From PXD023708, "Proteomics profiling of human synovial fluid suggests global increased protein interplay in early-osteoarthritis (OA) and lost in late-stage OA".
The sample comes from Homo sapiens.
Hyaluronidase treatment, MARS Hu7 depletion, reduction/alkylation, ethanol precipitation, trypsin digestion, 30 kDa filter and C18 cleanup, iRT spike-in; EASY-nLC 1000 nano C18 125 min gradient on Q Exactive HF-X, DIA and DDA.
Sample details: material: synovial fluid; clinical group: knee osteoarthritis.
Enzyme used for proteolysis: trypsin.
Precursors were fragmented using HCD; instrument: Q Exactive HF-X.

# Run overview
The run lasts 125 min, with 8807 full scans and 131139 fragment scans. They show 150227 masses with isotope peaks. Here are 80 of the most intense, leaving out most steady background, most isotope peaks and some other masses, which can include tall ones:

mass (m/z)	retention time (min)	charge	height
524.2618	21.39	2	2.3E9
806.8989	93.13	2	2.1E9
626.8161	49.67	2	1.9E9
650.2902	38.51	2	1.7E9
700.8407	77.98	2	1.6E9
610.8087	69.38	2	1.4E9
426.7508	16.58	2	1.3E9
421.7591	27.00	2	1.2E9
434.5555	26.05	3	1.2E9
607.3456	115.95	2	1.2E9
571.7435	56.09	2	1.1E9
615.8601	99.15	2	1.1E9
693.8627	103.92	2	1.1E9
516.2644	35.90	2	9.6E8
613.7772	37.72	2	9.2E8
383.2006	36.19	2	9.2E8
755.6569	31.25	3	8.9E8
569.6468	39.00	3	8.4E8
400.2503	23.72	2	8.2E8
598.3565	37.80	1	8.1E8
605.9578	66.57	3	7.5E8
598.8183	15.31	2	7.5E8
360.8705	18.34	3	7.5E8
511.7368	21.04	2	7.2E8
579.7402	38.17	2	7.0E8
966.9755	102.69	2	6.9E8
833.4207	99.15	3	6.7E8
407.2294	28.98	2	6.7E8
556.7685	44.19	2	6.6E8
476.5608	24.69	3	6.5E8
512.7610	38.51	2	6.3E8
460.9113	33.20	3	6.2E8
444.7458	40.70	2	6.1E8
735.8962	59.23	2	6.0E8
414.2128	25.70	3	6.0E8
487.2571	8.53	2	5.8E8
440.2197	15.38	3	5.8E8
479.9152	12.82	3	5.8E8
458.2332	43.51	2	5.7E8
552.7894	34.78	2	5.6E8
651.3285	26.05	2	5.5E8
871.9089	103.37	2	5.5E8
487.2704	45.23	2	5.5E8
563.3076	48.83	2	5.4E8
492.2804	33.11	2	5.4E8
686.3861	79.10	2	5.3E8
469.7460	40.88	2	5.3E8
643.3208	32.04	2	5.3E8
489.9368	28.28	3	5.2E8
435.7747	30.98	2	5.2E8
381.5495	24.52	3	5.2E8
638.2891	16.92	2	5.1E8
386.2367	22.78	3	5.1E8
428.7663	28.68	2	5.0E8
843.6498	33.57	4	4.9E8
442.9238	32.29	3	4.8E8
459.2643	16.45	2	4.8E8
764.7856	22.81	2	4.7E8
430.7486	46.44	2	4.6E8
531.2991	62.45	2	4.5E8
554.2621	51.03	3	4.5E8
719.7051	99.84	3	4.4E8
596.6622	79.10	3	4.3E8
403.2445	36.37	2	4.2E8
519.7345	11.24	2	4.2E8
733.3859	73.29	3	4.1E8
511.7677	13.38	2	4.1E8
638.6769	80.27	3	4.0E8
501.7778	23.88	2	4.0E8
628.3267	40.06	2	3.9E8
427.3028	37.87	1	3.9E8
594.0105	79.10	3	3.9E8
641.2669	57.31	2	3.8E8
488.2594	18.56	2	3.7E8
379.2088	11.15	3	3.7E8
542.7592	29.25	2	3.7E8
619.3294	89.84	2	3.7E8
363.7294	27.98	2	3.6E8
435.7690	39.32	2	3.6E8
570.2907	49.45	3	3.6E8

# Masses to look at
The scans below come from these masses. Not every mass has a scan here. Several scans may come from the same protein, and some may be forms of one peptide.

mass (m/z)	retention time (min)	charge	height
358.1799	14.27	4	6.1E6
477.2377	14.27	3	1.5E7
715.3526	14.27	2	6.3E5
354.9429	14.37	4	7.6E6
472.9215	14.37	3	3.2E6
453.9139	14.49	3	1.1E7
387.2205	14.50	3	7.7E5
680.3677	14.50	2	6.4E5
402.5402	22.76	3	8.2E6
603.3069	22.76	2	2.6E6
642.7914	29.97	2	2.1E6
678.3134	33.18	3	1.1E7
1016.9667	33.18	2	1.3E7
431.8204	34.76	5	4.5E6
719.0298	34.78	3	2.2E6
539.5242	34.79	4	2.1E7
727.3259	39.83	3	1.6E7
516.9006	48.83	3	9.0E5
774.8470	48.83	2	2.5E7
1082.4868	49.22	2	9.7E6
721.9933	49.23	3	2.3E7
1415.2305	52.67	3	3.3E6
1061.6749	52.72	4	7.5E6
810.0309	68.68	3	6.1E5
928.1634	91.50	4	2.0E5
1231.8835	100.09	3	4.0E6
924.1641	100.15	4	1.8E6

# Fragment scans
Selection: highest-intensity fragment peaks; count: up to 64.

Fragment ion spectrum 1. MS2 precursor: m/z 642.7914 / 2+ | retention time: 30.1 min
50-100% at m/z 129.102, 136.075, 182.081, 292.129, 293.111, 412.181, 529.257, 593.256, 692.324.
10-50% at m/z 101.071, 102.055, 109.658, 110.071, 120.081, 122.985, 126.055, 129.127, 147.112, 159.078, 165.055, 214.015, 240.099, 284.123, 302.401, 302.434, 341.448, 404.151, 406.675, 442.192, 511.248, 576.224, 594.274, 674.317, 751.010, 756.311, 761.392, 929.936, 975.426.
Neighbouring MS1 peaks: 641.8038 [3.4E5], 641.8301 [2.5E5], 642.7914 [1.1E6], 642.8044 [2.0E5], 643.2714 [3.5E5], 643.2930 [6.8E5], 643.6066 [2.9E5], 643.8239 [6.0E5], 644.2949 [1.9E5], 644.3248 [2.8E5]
Ion assignments: 692.32 b_6, 136.08 imm Y, 593.26 y_5, 529.26 b_5, 412.18 b_4-H2O, 182.08 y_1, 293.11 y_2-NH3, 292.13 y_2-H2O, 511.25 b_5-H2O, 101.07 imm Q, 284.12 PGE internal, 975.43 b_9, 576.22 y_5-NH3, 102.06 imm E, 756.31 y_6, 674.32 b_6-H2O, 159.08 a_2
Hits: {"ADDKVYPGEQY": "90%"}
Protein: Ceruloplasmin (CP, P00450)

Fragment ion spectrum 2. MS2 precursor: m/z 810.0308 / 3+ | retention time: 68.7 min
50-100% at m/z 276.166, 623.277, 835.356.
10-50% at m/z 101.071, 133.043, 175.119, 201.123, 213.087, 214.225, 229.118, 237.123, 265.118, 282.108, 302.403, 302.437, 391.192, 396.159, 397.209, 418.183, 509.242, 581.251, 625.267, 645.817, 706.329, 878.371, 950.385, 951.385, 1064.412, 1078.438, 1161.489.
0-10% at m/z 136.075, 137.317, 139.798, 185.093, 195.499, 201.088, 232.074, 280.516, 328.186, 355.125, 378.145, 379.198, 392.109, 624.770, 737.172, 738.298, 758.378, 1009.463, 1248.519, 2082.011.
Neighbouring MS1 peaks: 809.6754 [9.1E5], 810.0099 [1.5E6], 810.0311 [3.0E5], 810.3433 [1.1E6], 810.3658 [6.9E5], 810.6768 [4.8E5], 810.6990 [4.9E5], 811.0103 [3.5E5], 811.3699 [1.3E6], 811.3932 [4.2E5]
Ion assignments: 276.17 y_2, 581.25 y_11²⁺, 1161.49 y_11, 237.12 a_2, 706.33 y_6, 878.37 y_8, 265.12 b_2, 133.04 imm C(cam), 396.16 b_3, 175.12 y_1, 625.27 y_12²⁺ isotope, 101.07 imm Q, 509.24 b_4, 1248.52 y_12, 378.15 b_3-H2O, 136.08 imm Y, 624.77 y_12²⁺
Hits: {"TYMLLATEEQSPGEGDGNC[+57.0215]VTR": "90%"}
Protein: Ceruloplasmin (CP, P00450)

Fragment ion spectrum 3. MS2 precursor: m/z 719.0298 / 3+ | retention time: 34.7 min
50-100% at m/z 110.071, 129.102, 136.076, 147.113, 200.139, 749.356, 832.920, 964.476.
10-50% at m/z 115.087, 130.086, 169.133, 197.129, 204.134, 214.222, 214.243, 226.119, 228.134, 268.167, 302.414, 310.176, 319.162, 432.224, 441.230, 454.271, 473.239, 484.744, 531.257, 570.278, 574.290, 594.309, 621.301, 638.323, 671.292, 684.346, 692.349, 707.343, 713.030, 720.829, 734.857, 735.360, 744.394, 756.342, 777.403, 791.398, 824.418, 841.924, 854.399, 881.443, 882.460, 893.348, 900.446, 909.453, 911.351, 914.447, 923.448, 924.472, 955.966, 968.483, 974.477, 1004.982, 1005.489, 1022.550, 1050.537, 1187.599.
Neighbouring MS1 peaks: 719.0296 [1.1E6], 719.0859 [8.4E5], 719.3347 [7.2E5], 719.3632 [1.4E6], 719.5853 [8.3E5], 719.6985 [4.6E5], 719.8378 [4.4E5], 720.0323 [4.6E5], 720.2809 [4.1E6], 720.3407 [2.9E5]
Ion assignments: 136.08 imm Y, 832.92 b_15-H2O²⁺, 200.14 a_2, 147.11 y_1, 110.07 imm H, 129.10 y_1-H2O, 964.48 y_16²⁺, 130.09 y_1-NH3, 968.48 y_8, 735.36 b_13²⁺ isotope, 1050.54 b_9, 713.03 parent-H2O³⁺, 734.86 b_13²⁺, 310.18 y_2, 881.44 y_7, 791.40 b_14²⁺, 923.45 b_16²⁺, 228.13 b_2, 744.39 y_6, 914.45 b_16-H2O²⁺, 1187.60 b_10, 1005.49 b_17²⁺ isotope, 432.22 y_7-H2O²⁺, 473.24 y_3, 574.29 y_4, 841.92 b_15²⁺, 955.97 y_16-NH3²⁺, 1004.98 b_17²⁺, 484.74 y_8²⁺, 441.23 y_7²⁺
Hits: {"NLASRPYTFHSHGITYYK": "99%"}
Protein: Ceruloplasmin (CP, P00450)

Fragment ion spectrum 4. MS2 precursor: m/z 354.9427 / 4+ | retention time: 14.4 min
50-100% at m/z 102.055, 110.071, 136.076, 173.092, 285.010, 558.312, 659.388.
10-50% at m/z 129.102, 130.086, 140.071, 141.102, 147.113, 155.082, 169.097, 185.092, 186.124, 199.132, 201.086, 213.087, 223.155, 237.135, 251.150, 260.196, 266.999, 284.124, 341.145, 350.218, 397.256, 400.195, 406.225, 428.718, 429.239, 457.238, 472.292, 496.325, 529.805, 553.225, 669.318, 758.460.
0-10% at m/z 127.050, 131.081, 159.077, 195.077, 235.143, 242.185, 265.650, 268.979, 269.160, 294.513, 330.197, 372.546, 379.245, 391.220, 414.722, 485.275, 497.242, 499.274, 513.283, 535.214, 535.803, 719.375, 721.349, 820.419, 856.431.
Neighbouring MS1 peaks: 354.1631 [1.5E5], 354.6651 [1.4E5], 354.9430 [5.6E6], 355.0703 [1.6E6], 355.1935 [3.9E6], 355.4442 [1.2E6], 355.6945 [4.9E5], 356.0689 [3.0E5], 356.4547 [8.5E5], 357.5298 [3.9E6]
Ion assignments: 173.09 a_2, 136.08 imm Y, 110.07 imm H, 102.06 imm E, 659.39 y_5, 558.31 y_9²⁺, 397.26 y_3, 496.33 y_4, 251.15 HL internal, 260.20 y_2, 129.10 y_1-H2O, 201.09 b_2, 147.11 y_1, 237.14 VH internal, 400.20 YVH internal, 472.29 y_7²⁺, 758.46 y_6, 130.09 y_1-NH3, 341.15 b_4-H2O, 223.16 HL-CO internal, 199.13 y_3²⁺, 284.12 b_3-H2O, 350.22 VHL internal, 457.24 GDK[+57.0215]V internal, 406.23 y_10³⁺, 529.81 y_8²⁺, 513.28 YVHL internal, 330.20 y_5²⁺, 372.55 y_9³⁺, 131.08 TG-CO internal, 242.19 y_2-H2O, 379.25 y_3-H2O, 159.08 TG internal
Hits: {"AETGDK[+57.0215]VYVHLK": "90%"}
Protein: Ceruloplasmin (CP, P00450)

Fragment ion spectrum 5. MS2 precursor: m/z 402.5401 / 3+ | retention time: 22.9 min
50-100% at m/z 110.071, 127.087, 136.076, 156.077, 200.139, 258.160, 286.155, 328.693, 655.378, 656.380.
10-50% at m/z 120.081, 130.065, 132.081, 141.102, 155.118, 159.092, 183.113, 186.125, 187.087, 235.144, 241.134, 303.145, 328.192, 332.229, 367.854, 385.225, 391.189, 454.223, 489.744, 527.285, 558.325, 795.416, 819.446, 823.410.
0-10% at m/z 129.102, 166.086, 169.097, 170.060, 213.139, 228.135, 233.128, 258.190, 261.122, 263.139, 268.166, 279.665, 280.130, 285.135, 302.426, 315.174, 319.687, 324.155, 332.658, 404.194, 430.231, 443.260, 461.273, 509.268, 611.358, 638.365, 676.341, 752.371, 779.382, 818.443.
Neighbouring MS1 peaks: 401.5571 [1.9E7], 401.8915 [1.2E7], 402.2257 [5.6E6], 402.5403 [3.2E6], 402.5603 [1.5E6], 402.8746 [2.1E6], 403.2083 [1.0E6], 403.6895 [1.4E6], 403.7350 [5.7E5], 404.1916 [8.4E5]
Ion assignments: 156.08 y_1, 136.08 imm Y, 200.14 a_2, 110.07 imm H, 489.74 y_8²⁺, 454.22 y_7²⁺, 120.08 imm F, 303.15 y_2, 404.19 y_3, 228.14 b_2, 332.66 y_5²⁺, 285.14 y_2-H2O
Hits: {"NLASRPYTFH": "99%"}
Protein: Ceruloplasmin (CP, P00450)

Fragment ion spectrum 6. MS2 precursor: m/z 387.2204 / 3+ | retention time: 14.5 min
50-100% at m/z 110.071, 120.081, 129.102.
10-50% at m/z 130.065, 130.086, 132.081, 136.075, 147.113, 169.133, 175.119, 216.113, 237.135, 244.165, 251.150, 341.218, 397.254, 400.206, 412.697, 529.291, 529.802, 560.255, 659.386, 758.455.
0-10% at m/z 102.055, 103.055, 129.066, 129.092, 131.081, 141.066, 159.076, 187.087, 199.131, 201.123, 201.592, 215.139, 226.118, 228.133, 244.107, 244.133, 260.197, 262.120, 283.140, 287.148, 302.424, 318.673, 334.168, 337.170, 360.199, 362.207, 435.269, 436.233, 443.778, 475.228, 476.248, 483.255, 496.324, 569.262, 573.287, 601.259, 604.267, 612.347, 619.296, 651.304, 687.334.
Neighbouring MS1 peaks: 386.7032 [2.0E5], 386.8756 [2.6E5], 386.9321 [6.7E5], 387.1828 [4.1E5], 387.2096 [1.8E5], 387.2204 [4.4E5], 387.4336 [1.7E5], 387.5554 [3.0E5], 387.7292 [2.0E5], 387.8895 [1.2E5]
Against scan 4, the neutral mass is about 257.10 Da lighter. Recurring here: that scan's y_1, y_2, y_3, y_3²⁺, y_4, y_5 and y_6.
Ion assignments: 129.10 y_1-H2O, 110.07 imm H, 147.11 y_1, 136.08 imm Y, 659.39 y_5, 397.25 y_3, 529.80 y_9²⁺, 130.09 y_1-NH3, 758.46 y_6, 260.20 y_2, 496.32 y_4, 131.08 a_2, 159.08 b_2, 483.26 b_5-H2O, 199.13 y_3²⁺, 362.21 VYV internal, 443.78 y_7²⁺, 141.07 b_2-H2O, 435.27 y_7-NH3²⁺
Hits: {"TGDKVYVHLK": "99%"}
Protein: Ceruloplasmin (CP, P00450)

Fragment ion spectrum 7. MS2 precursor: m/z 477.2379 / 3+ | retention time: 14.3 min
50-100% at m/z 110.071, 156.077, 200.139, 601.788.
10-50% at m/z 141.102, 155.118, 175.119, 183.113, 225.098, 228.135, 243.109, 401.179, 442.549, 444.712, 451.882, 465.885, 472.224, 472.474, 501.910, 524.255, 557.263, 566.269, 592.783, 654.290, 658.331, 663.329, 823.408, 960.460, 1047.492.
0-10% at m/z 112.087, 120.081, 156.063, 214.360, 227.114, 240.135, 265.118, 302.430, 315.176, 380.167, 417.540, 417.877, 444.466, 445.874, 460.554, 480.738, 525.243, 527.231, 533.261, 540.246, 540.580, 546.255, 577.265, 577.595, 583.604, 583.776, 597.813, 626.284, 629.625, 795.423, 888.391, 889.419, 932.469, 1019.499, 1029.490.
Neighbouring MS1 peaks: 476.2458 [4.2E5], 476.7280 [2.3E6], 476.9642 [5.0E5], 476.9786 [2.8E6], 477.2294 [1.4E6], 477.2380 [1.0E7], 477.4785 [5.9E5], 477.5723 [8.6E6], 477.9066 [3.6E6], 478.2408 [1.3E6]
Compared with scan 5, this peptide measures about 224.09 Da heavier. The peaks in common include scan 5's b_2 and y_1. Moved by the same mass, divided by the ion's charge: scan 5's y_2 to 527.23 (y_4 here), y_7²⁺ to 566.27 (y_9²⁺ here), y_8²⁺ to 601.79 (y_10²⁺ here).
Ion assignments: 200.14 a_2, 156.08 y_1, 110.07 imm H, 601.79 y_10²⁺, 243.11 y_2, 566.27 y_9²⁺, 225.10 y_2-H2O, 592.78 y_10-H2O²⁺, 228.14 b_2, 557.26 y_9-H2O²⁺, 658.33 y_11²⁺, 315.18 ASR internal, 265.12 YT internal, 120.08 imm F, 380.17 y_3, 888.39 y_7, 527.23 y_4, 112.09 imm R-NH3
Hits: {"NLASRPYTFHSH": "99%"}
Protein: Ceruloplasmin (CP, P00450)

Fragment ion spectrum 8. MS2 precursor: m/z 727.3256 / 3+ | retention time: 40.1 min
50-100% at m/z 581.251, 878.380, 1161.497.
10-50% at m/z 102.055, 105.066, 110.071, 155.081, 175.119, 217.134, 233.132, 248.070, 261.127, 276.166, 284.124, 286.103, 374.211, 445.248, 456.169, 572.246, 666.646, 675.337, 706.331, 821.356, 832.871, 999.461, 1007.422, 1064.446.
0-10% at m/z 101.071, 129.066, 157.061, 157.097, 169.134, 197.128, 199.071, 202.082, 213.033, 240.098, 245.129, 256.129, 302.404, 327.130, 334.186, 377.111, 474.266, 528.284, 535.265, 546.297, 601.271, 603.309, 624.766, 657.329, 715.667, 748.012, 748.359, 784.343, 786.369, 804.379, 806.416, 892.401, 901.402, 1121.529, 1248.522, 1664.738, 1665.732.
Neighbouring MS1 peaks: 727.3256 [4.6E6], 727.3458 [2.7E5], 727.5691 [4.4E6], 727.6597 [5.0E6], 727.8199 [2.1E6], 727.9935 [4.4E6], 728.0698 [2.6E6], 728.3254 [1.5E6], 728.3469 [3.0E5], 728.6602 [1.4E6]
Against scan 2, the neutral mass is about 248.12 Da lighter. Shared peaks include scan 2's y_1, y_2, y_6, y_8, y_11, y_11²⁺, y_12 and y_12²⁺. Shifted by that mass: scan 2's b_4 to 261.13 (b_2 here).
Ion assignments: 581.25 y_11²⁺, 878.38 y_8, 1161.50 y_11, 706.33 y_6, 1064.45 y_10, 374.21 b_3, 233.13 a_2, 261.13 b_2, 284.12 PGE internal, 175.12 y_1, 155.08 PG internal, 102.06 imm E, 276.17 y_2, 821.36 y_7, 456.17 PGEGD internal, 1007.42 y_9, 445.25 b_4, 675.34 b_6, 572.25 y_11-H2O²⁺, 804.38 b_7, 624.77 y_12²⁺, 535.27 y_4, 657.33 b_6-H2O, 101.07 imm Q, 1248.52 y_12, 528.28 b_5-H2O, 786.37 b_7-H2O, 546.30 b_5, 197.13 b_2-CH4SO
Hits: {"M[+15.9949]LLATEEQSPGEGDGNC[+57.0215]VTR": "99%"}
Protein: Ceruloplasmin (CP, P00450)

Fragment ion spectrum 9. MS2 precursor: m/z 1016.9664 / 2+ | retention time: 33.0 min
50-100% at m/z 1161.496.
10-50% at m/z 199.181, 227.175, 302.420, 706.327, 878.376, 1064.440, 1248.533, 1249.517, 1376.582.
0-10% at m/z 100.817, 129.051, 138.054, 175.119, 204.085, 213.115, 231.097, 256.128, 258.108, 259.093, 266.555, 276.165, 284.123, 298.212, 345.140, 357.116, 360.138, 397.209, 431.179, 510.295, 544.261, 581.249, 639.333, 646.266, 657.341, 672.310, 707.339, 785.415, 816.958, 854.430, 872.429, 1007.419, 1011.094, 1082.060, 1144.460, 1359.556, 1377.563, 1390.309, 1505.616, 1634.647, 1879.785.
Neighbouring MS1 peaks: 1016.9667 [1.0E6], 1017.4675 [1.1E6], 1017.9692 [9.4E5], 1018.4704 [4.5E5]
Against scan 2, the neutral mass is about 395.15 Da lighter. Shared peaks include that scan's y_1, y_2, y_6, y_8, y_11, y_11²⁺ and y_12.
Ion assignments: 1161.50 y_11, 1248.53 y_12, 878.38 y_8, 227.18 b_2, 706.33 y_6, 199.18 a_2, 1064.44 y_10, 1376.58 y_13, 1505.62 y_14, 298.21 b_3, 231.10 TE internal, 1144.46 y_11-NH3, 284.12 PGE internal, 581.25 y_11²⁺, 1359.56 y_13-NH3, 854.43 b_8-H2O, 639.33 b_6-H2O, 175.12 y_1, 431.18 ATEE internal, 785.42 b_7, 872.43 b_8, 276.17 y_2, 1007.42 y_9, 657.34 b_6, 360.14 TEE internal, 510.30 b_5-H2O, 1634.65 y_15, 258.11 EQ internal, 345.14 EQS internal, 259.09 EE internal
Hits: {"LLATEEQSPGEGDGNC[+57.0215]VTR": "99%"}
Protein: Ceruloplasmin (CP, P00450)

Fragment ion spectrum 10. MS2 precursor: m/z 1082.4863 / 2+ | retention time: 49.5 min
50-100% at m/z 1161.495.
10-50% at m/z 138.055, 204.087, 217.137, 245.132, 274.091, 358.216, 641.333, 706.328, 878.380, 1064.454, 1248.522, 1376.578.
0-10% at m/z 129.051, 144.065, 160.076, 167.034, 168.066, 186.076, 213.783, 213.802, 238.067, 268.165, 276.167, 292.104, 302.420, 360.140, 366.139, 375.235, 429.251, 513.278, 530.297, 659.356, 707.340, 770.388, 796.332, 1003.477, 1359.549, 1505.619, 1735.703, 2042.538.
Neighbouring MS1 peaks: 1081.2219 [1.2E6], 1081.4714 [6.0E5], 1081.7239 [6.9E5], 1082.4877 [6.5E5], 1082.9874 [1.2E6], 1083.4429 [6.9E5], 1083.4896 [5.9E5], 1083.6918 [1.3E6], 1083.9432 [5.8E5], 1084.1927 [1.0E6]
Relative to scan 8, this peptide measures about 16.00 Da lighter. Shared peaks include that scan's y_2, y_6, y_8, y_10, y_11 and y_12. Moved by the same mass: scan 8's b_2 to 245.13, b_3 to 358.22, b_4 to 429.25, b_5 to 530.30.
Ion assignments: 1161.50 y_11, 1248.52 y_12, 245.13 b_2, 878.38 y_8, 358.22 b_3, 706.33 y_6, 217.14 a_2, 1376.58 y_13, 1064.45 y_10, 641.33 b_6-H2O, 1359.55 y_13-NH3, 1735.70 y_16, 1505.62 y_14, 429.25 b_4, 1003.48 b_9, 276.17 y_2, 375.24 y_3, 770.39 b_7-H2O, 360.14 TEE internal, 530.30 b_5
Hits: {"MLLATEEQSPGEGDGNC[+57.0215]VTR": "99%"}
Protein: Ceruloplasmin (CP, P00450)

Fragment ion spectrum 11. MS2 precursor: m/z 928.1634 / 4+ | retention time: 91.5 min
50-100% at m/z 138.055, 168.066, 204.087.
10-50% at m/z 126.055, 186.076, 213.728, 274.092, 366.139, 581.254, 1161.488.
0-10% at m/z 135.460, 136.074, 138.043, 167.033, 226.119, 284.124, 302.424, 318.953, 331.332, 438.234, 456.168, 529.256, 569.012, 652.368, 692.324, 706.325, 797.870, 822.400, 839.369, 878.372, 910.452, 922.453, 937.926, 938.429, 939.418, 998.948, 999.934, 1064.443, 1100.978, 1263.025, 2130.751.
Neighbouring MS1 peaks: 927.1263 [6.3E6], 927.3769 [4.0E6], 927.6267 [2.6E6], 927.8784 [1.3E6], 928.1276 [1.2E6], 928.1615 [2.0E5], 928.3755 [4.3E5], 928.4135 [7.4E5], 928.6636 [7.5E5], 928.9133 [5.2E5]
Relative to scan 8, the neutral mass is about 1529.67 Da heavier. The peaks in common include that scan's y_6, y_8, y_10, y_11 and y_11²⁺.
Ion assignments: 581.25 y_11²⁺, 1161.49 y_11, 878.37 y_8, 692.32 b_6, 1064.44 y_10, 136.07 imm Y, 529.26 b_5, 839.37 b_14²⁺, 706.33 y_6
Hits: {"ADDKVYPGEQYTYM[+15.9949]LLATEEQSPGEGDGNC[+57.0215]VTR": "60%"}
Protein: Ceruloplasmin (CP, P00450), if the peptide is right

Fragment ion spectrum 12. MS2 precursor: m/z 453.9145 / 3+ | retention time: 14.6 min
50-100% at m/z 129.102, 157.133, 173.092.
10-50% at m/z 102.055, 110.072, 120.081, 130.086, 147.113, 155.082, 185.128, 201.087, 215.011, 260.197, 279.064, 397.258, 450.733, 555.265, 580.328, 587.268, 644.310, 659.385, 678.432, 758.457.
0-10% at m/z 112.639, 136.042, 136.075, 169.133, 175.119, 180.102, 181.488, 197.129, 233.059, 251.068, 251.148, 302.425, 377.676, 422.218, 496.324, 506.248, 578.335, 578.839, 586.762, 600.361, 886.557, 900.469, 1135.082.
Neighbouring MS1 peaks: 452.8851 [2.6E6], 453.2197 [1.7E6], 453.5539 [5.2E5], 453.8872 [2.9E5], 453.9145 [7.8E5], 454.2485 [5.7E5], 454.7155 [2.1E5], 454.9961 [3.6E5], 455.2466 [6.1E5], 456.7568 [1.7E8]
Compared with scan 4, the neutral mass is about 57.02 Da lighter. The peaks in common include scan 4's b_2, y_1, y_2, y_3, y_4, y_5 and y_6.
Ion assignments: 129.10 y_1-H2O, 173.09 a_2, 147.11 y_1, 580.33 y_10²⁺, 260.20 y_2, 130.09 y_1-NH3, 201.09 b_2, 110.07 imm H, 659.39 y_5, 102.06 imm E, 758.46 y_6, 397.26 y_3, 496.32 y_4, 136.08 imm Y, 886.56 y_7
Hits: {"AETGDKVYVHLK": "99%"}
Protein: Ceruloplasmin (CP, P00450)

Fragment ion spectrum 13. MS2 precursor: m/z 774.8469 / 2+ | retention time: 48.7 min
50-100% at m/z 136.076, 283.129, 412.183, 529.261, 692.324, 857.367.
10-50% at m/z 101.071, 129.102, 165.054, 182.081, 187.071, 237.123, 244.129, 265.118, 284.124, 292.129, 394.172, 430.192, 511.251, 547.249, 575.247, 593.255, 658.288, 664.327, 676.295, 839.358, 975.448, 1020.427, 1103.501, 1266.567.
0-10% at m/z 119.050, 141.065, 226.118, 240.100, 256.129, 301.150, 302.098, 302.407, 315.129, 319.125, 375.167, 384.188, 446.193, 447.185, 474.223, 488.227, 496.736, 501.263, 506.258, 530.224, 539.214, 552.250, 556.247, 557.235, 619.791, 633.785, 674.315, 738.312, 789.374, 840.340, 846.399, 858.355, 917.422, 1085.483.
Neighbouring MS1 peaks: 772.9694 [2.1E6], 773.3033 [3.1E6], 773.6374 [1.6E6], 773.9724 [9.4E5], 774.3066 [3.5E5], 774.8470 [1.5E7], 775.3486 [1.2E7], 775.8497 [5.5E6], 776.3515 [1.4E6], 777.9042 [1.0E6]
Against scan 1, the neutral mass is about 264.11 Da heavier. Shared peaks include that scan's b_5, b_6, b_9 and y_1. Moved by the same mass: scan 1's y_5 to 857.37 (y_7 here), y_6 to 1020.43 (y_8 here).
Ion assignments: 136.08 imm Y, 692.32 b_6, 283.13 y_2, 857.37 y_7, 529.26 b_5, 412.18 b_4-H2O, 575.25 PGEQY internal, 1103.50 b_10, 182.08 y_1, 511.25 b_5-H2O, 265.12 y_2-H2O, 284.12 PGE internal, 664.33 a_6, 975.45 b_9, 839.36 y_7-H2O, 244.13 DK internal, 430.19 b_4, 1266.57 b_11, 676.30 PGEQYT internal, 187.07 b_2, 101.07 imm Q, 1020.43 y_8, 292.13 QY internal, 506.26 DKVY internal, 488.23 b_9²⁺, 846.40 b_8, 789.37 b_7, 446.19 y_3, 302.10 b_3, 552.25 b_10²⁺, 1085.48 b_10-H2O, 840.34 y_7-NH3, 447.19 YPGE internal, 633.79 b_11²⁺, 501.26 a_5, 315.13 GEQ internal, 674.32 b_6-H2O
Hits: {"ADDKVYPGEQYTY": "99%"}
Protein: Ceruloplasmin (CP, P00450)

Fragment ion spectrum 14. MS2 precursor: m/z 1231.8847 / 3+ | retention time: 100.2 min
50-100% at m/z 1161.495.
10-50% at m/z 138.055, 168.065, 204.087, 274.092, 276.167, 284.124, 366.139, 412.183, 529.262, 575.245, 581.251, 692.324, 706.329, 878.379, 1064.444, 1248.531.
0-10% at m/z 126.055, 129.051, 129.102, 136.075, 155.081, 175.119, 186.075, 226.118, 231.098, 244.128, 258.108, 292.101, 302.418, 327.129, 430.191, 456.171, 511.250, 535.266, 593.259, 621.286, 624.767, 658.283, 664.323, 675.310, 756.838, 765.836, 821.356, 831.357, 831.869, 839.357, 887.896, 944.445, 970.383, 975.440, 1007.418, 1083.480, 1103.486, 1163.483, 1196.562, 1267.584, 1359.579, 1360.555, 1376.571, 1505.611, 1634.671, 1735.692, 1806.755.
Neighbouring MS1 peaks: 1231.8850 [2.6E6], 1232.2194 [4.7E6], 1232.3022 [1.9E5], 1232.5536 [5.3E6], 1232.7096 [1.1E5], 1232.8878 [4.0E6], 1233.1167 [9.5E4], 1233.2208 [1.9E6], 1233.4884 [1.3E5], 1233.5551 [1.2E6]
Compared with scan 2, the neutral mass is about 1265.56 Da heavier. Shared peaks include that scan's y_1, y_2, y_6, y_8, y_11, y_11²⁺, y_12 and y_12²⁺.
Ion assignments: 1161.50 y_11, 692.32 b_6, 581.25 y_11²⁺, 1248.53 y_12, 706.33 y_6, 878.38 y_8, 529.26 b_5, 575.25 PGEQY internal, 1064.44 y_10, 284.12 PGE internal, 276.17 y_2, 412.18 b_4-H2O, 887.90 b_15²⁺, 821.36 y_7, 756.84 b_13-H2O²⁺, 511.25 b_5-H2O, 136.08 imm Y, 175.12 y_1, 1007.42 y_9, 1505.61 y_14, 765.84 b_13²⁺, 624.77 y_12²⁺, 1376.57 y_13, 831.36 b_14²⁺, 430.19 b_4, 944.45 b_16²⁺, 1806.76 y_17, 535.27 y_4, 1103.49 b_10, 258.11 EQ internal, 456.17 PGEGD internal, 975.44 b_9, 155.08 PG internal, 244.13 DK internal, 231.10 TE internal, 1634.67 y_15
Hits: {"ADDKVYPGEQYTYMLLATEEQSPGEGDGNC[+57.0215]VTR": "99%"}
Protein: Ceruloplasmin (CP, P00450)

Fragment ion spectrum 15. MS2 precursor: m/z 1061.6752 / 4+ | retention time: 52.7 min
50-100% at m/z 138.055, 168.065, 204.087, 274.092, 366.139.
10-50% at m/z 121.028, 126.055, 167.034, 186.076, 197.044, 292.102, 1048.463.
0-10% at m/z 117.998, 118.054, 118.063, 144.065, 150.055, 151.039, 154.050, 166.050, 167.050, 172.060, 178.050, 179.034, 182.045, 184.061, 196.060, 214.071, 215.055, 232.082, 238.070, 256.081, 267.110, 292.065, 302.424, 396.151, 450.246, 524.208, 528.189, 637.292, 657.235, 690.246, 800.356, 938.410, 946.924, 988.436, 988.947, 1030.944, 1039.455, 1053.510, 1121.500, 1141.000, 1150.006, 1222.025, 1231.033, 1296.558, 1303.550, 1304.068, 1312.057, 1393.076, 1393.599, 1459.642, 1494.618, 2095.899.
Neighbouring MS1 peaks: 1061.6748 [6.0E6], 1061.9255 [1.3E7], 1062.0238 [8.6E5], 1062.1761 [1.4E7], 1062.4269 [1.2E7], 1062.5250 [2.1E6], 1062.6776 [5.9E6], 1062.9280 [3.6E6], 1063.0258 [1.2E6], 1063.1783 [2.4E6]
Ion assignments: 204.09 oxonium HexNAc, 138.06 oxonium HexNAc fragment, 274.09 oxonium NeuAc-H2O, 366.14 oxonium HexHexNAc, 168.07 oxonium HexNAc-2H2O, 186.08 oxonium HexNAc-H2O, 292.10 oxonium NeuAc, 1048.46 Y1²⁺, 657.24 oxonium HexHexNAcNeuAc, 800.36 b_7, 1312.06 Y4²⁺, 1150.01 Y2²⁺, 144.07 oxonium HexNAc fragment, 1231.03 Y3²⁺, 637.29 b_6, 528.19 oxonium Hex2HexNAc, 1393.08 Y5²⁺, 524.21 b_5, 2095.90 Y1, 450.25 y_3, 946.92 Y0²⁺, 267.11 b_2, 396.15 b_3, 1121.50 Y1+Fuc²⁺
Hits: {"EHEGAIYPDN[+2350.8304]TTDFQR": "90%"}
Protein: Ceruloplasmin (CP, P00450)

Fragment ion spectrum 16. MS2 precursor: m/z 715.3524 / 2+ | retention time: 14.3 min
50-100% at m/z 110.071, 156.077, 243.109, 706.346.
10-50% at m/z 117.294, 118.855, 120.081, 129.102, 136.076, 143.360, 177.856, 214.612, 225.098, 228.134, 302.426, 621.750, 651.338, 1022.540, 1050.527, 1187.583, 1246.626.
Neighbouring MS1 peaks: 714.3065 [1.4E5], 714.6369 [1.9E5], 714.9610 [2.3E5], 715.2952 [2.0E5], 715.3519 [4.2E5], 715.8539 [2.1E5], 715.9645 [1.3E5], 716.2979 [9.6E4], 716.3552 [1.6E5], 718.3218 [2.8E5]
The same neutral mass as scan 7, at another charge and at about the same time. Recurring here: that scan's b_2, y_1 and y_2.
Ion assignments: 156.08 y_1, 110.07 imm H, 243.11 y_2, 706.35 parent-H2O²⁺, 225.10 y_2-H2O, 1187.58 b_10, 1050.53 b_9, 136.08 imm Y, 120.08 imm F, 1022.54 a_9, 228.13 b_2
Hits: {"NLASRPYTFHSH": "75%"}
Protein: Ceruloplasmin (CP, P00450), if the peptide is right

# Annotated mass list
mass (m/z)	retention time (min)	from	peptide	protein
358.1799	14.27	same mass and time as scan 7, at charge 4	NLASRPYTFHSH	CP
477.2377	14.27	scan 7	NLASRPYTFHSH	CP
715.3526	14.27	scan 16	NLASRPYTFHSH (uncertain)	CP, if the peptide is right
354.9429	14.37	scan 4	AETGDK[+57.0215]VYVHLK	CP
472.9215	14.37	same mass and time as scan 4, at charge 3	AETGDK[+57.0215]VYVHLK	CP
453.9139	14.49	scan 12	AETGDKVYVHLK	CP
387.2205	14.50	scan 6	TGDKVYVHLK	CP
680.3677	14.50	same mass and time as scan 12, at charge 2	AETGDKVYVHLK	CP
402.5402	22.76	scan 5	NLASRPYTFH	CP
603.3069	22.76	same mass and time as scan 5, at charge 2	NLASRPYTFH	CP
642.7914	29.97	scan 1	ADDKVYPGEQY	CP
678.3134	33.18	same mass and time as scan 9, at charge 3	LLATEEQSPGEGDGNC[+57.0215]VTR	CP
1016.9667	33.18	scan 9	LLATEEQSPGEGDGNC[+57.0215]VTR	CP
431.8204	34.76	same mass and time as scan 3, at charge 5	NLASRPYTFHSHGITYYK	CP
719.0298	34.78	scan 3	NLASRPYTFHSHGITYYK	CP
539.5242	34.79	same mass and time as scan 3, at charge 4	NLASRPYTFHSHGITYYK	CP
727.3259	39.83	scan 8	M[+15.9949]LLATEEQSPGEGDGNC[+57.0215]VTR	CP
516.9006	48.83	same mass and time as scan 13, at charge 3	ADDKVYPGEQYTY	CP
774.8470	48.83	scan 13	ADDKVYPGEQYTY	CP
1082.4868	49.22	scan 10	MLLATEEQSPGEGDGNC[+57.0215]VTR	CP
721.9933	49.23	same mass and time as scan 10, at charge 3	MLLATEEQSPGEGDGNC[+57.0215]VTR	CP
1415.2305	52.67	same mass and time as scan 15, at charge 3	EHEGAIYPDN[+2350.8304]TTDFQR	CP
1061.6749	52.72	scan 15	EHEGAIYPDN[+2350.8304]TTDFQR	CP
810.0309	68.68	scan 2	TYMLLATEEQSPGEGDGNC[+57.0215]VTR	CP
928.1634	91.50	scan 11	ADDKVYPGEQYTYM[+15.9949]LLATEEQSPGEGDGNC[+57.0215]VTR (uncertain)	CP, if the peptide is right
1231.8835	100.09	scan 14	ADDKVYPGEQYTYMLLATEEQSPGEGDGNC[+57.0215]VTR	CP
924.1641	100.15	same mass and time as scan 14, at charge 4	ADDKVYPGEQYTYMLLATEEQSPGEGDGNC[+57.0215]VTR	CP

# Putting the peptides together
- Scans 1, 2, 3, 4, 5, 6, 7, 8, 9, 10, 12, 13, 14 and 15: 12 peptides of Ceruloplasmin (CP, P00450). These scans cover residues 99-177 of its 1065 residues. Scans 11 and 16 may belong here too.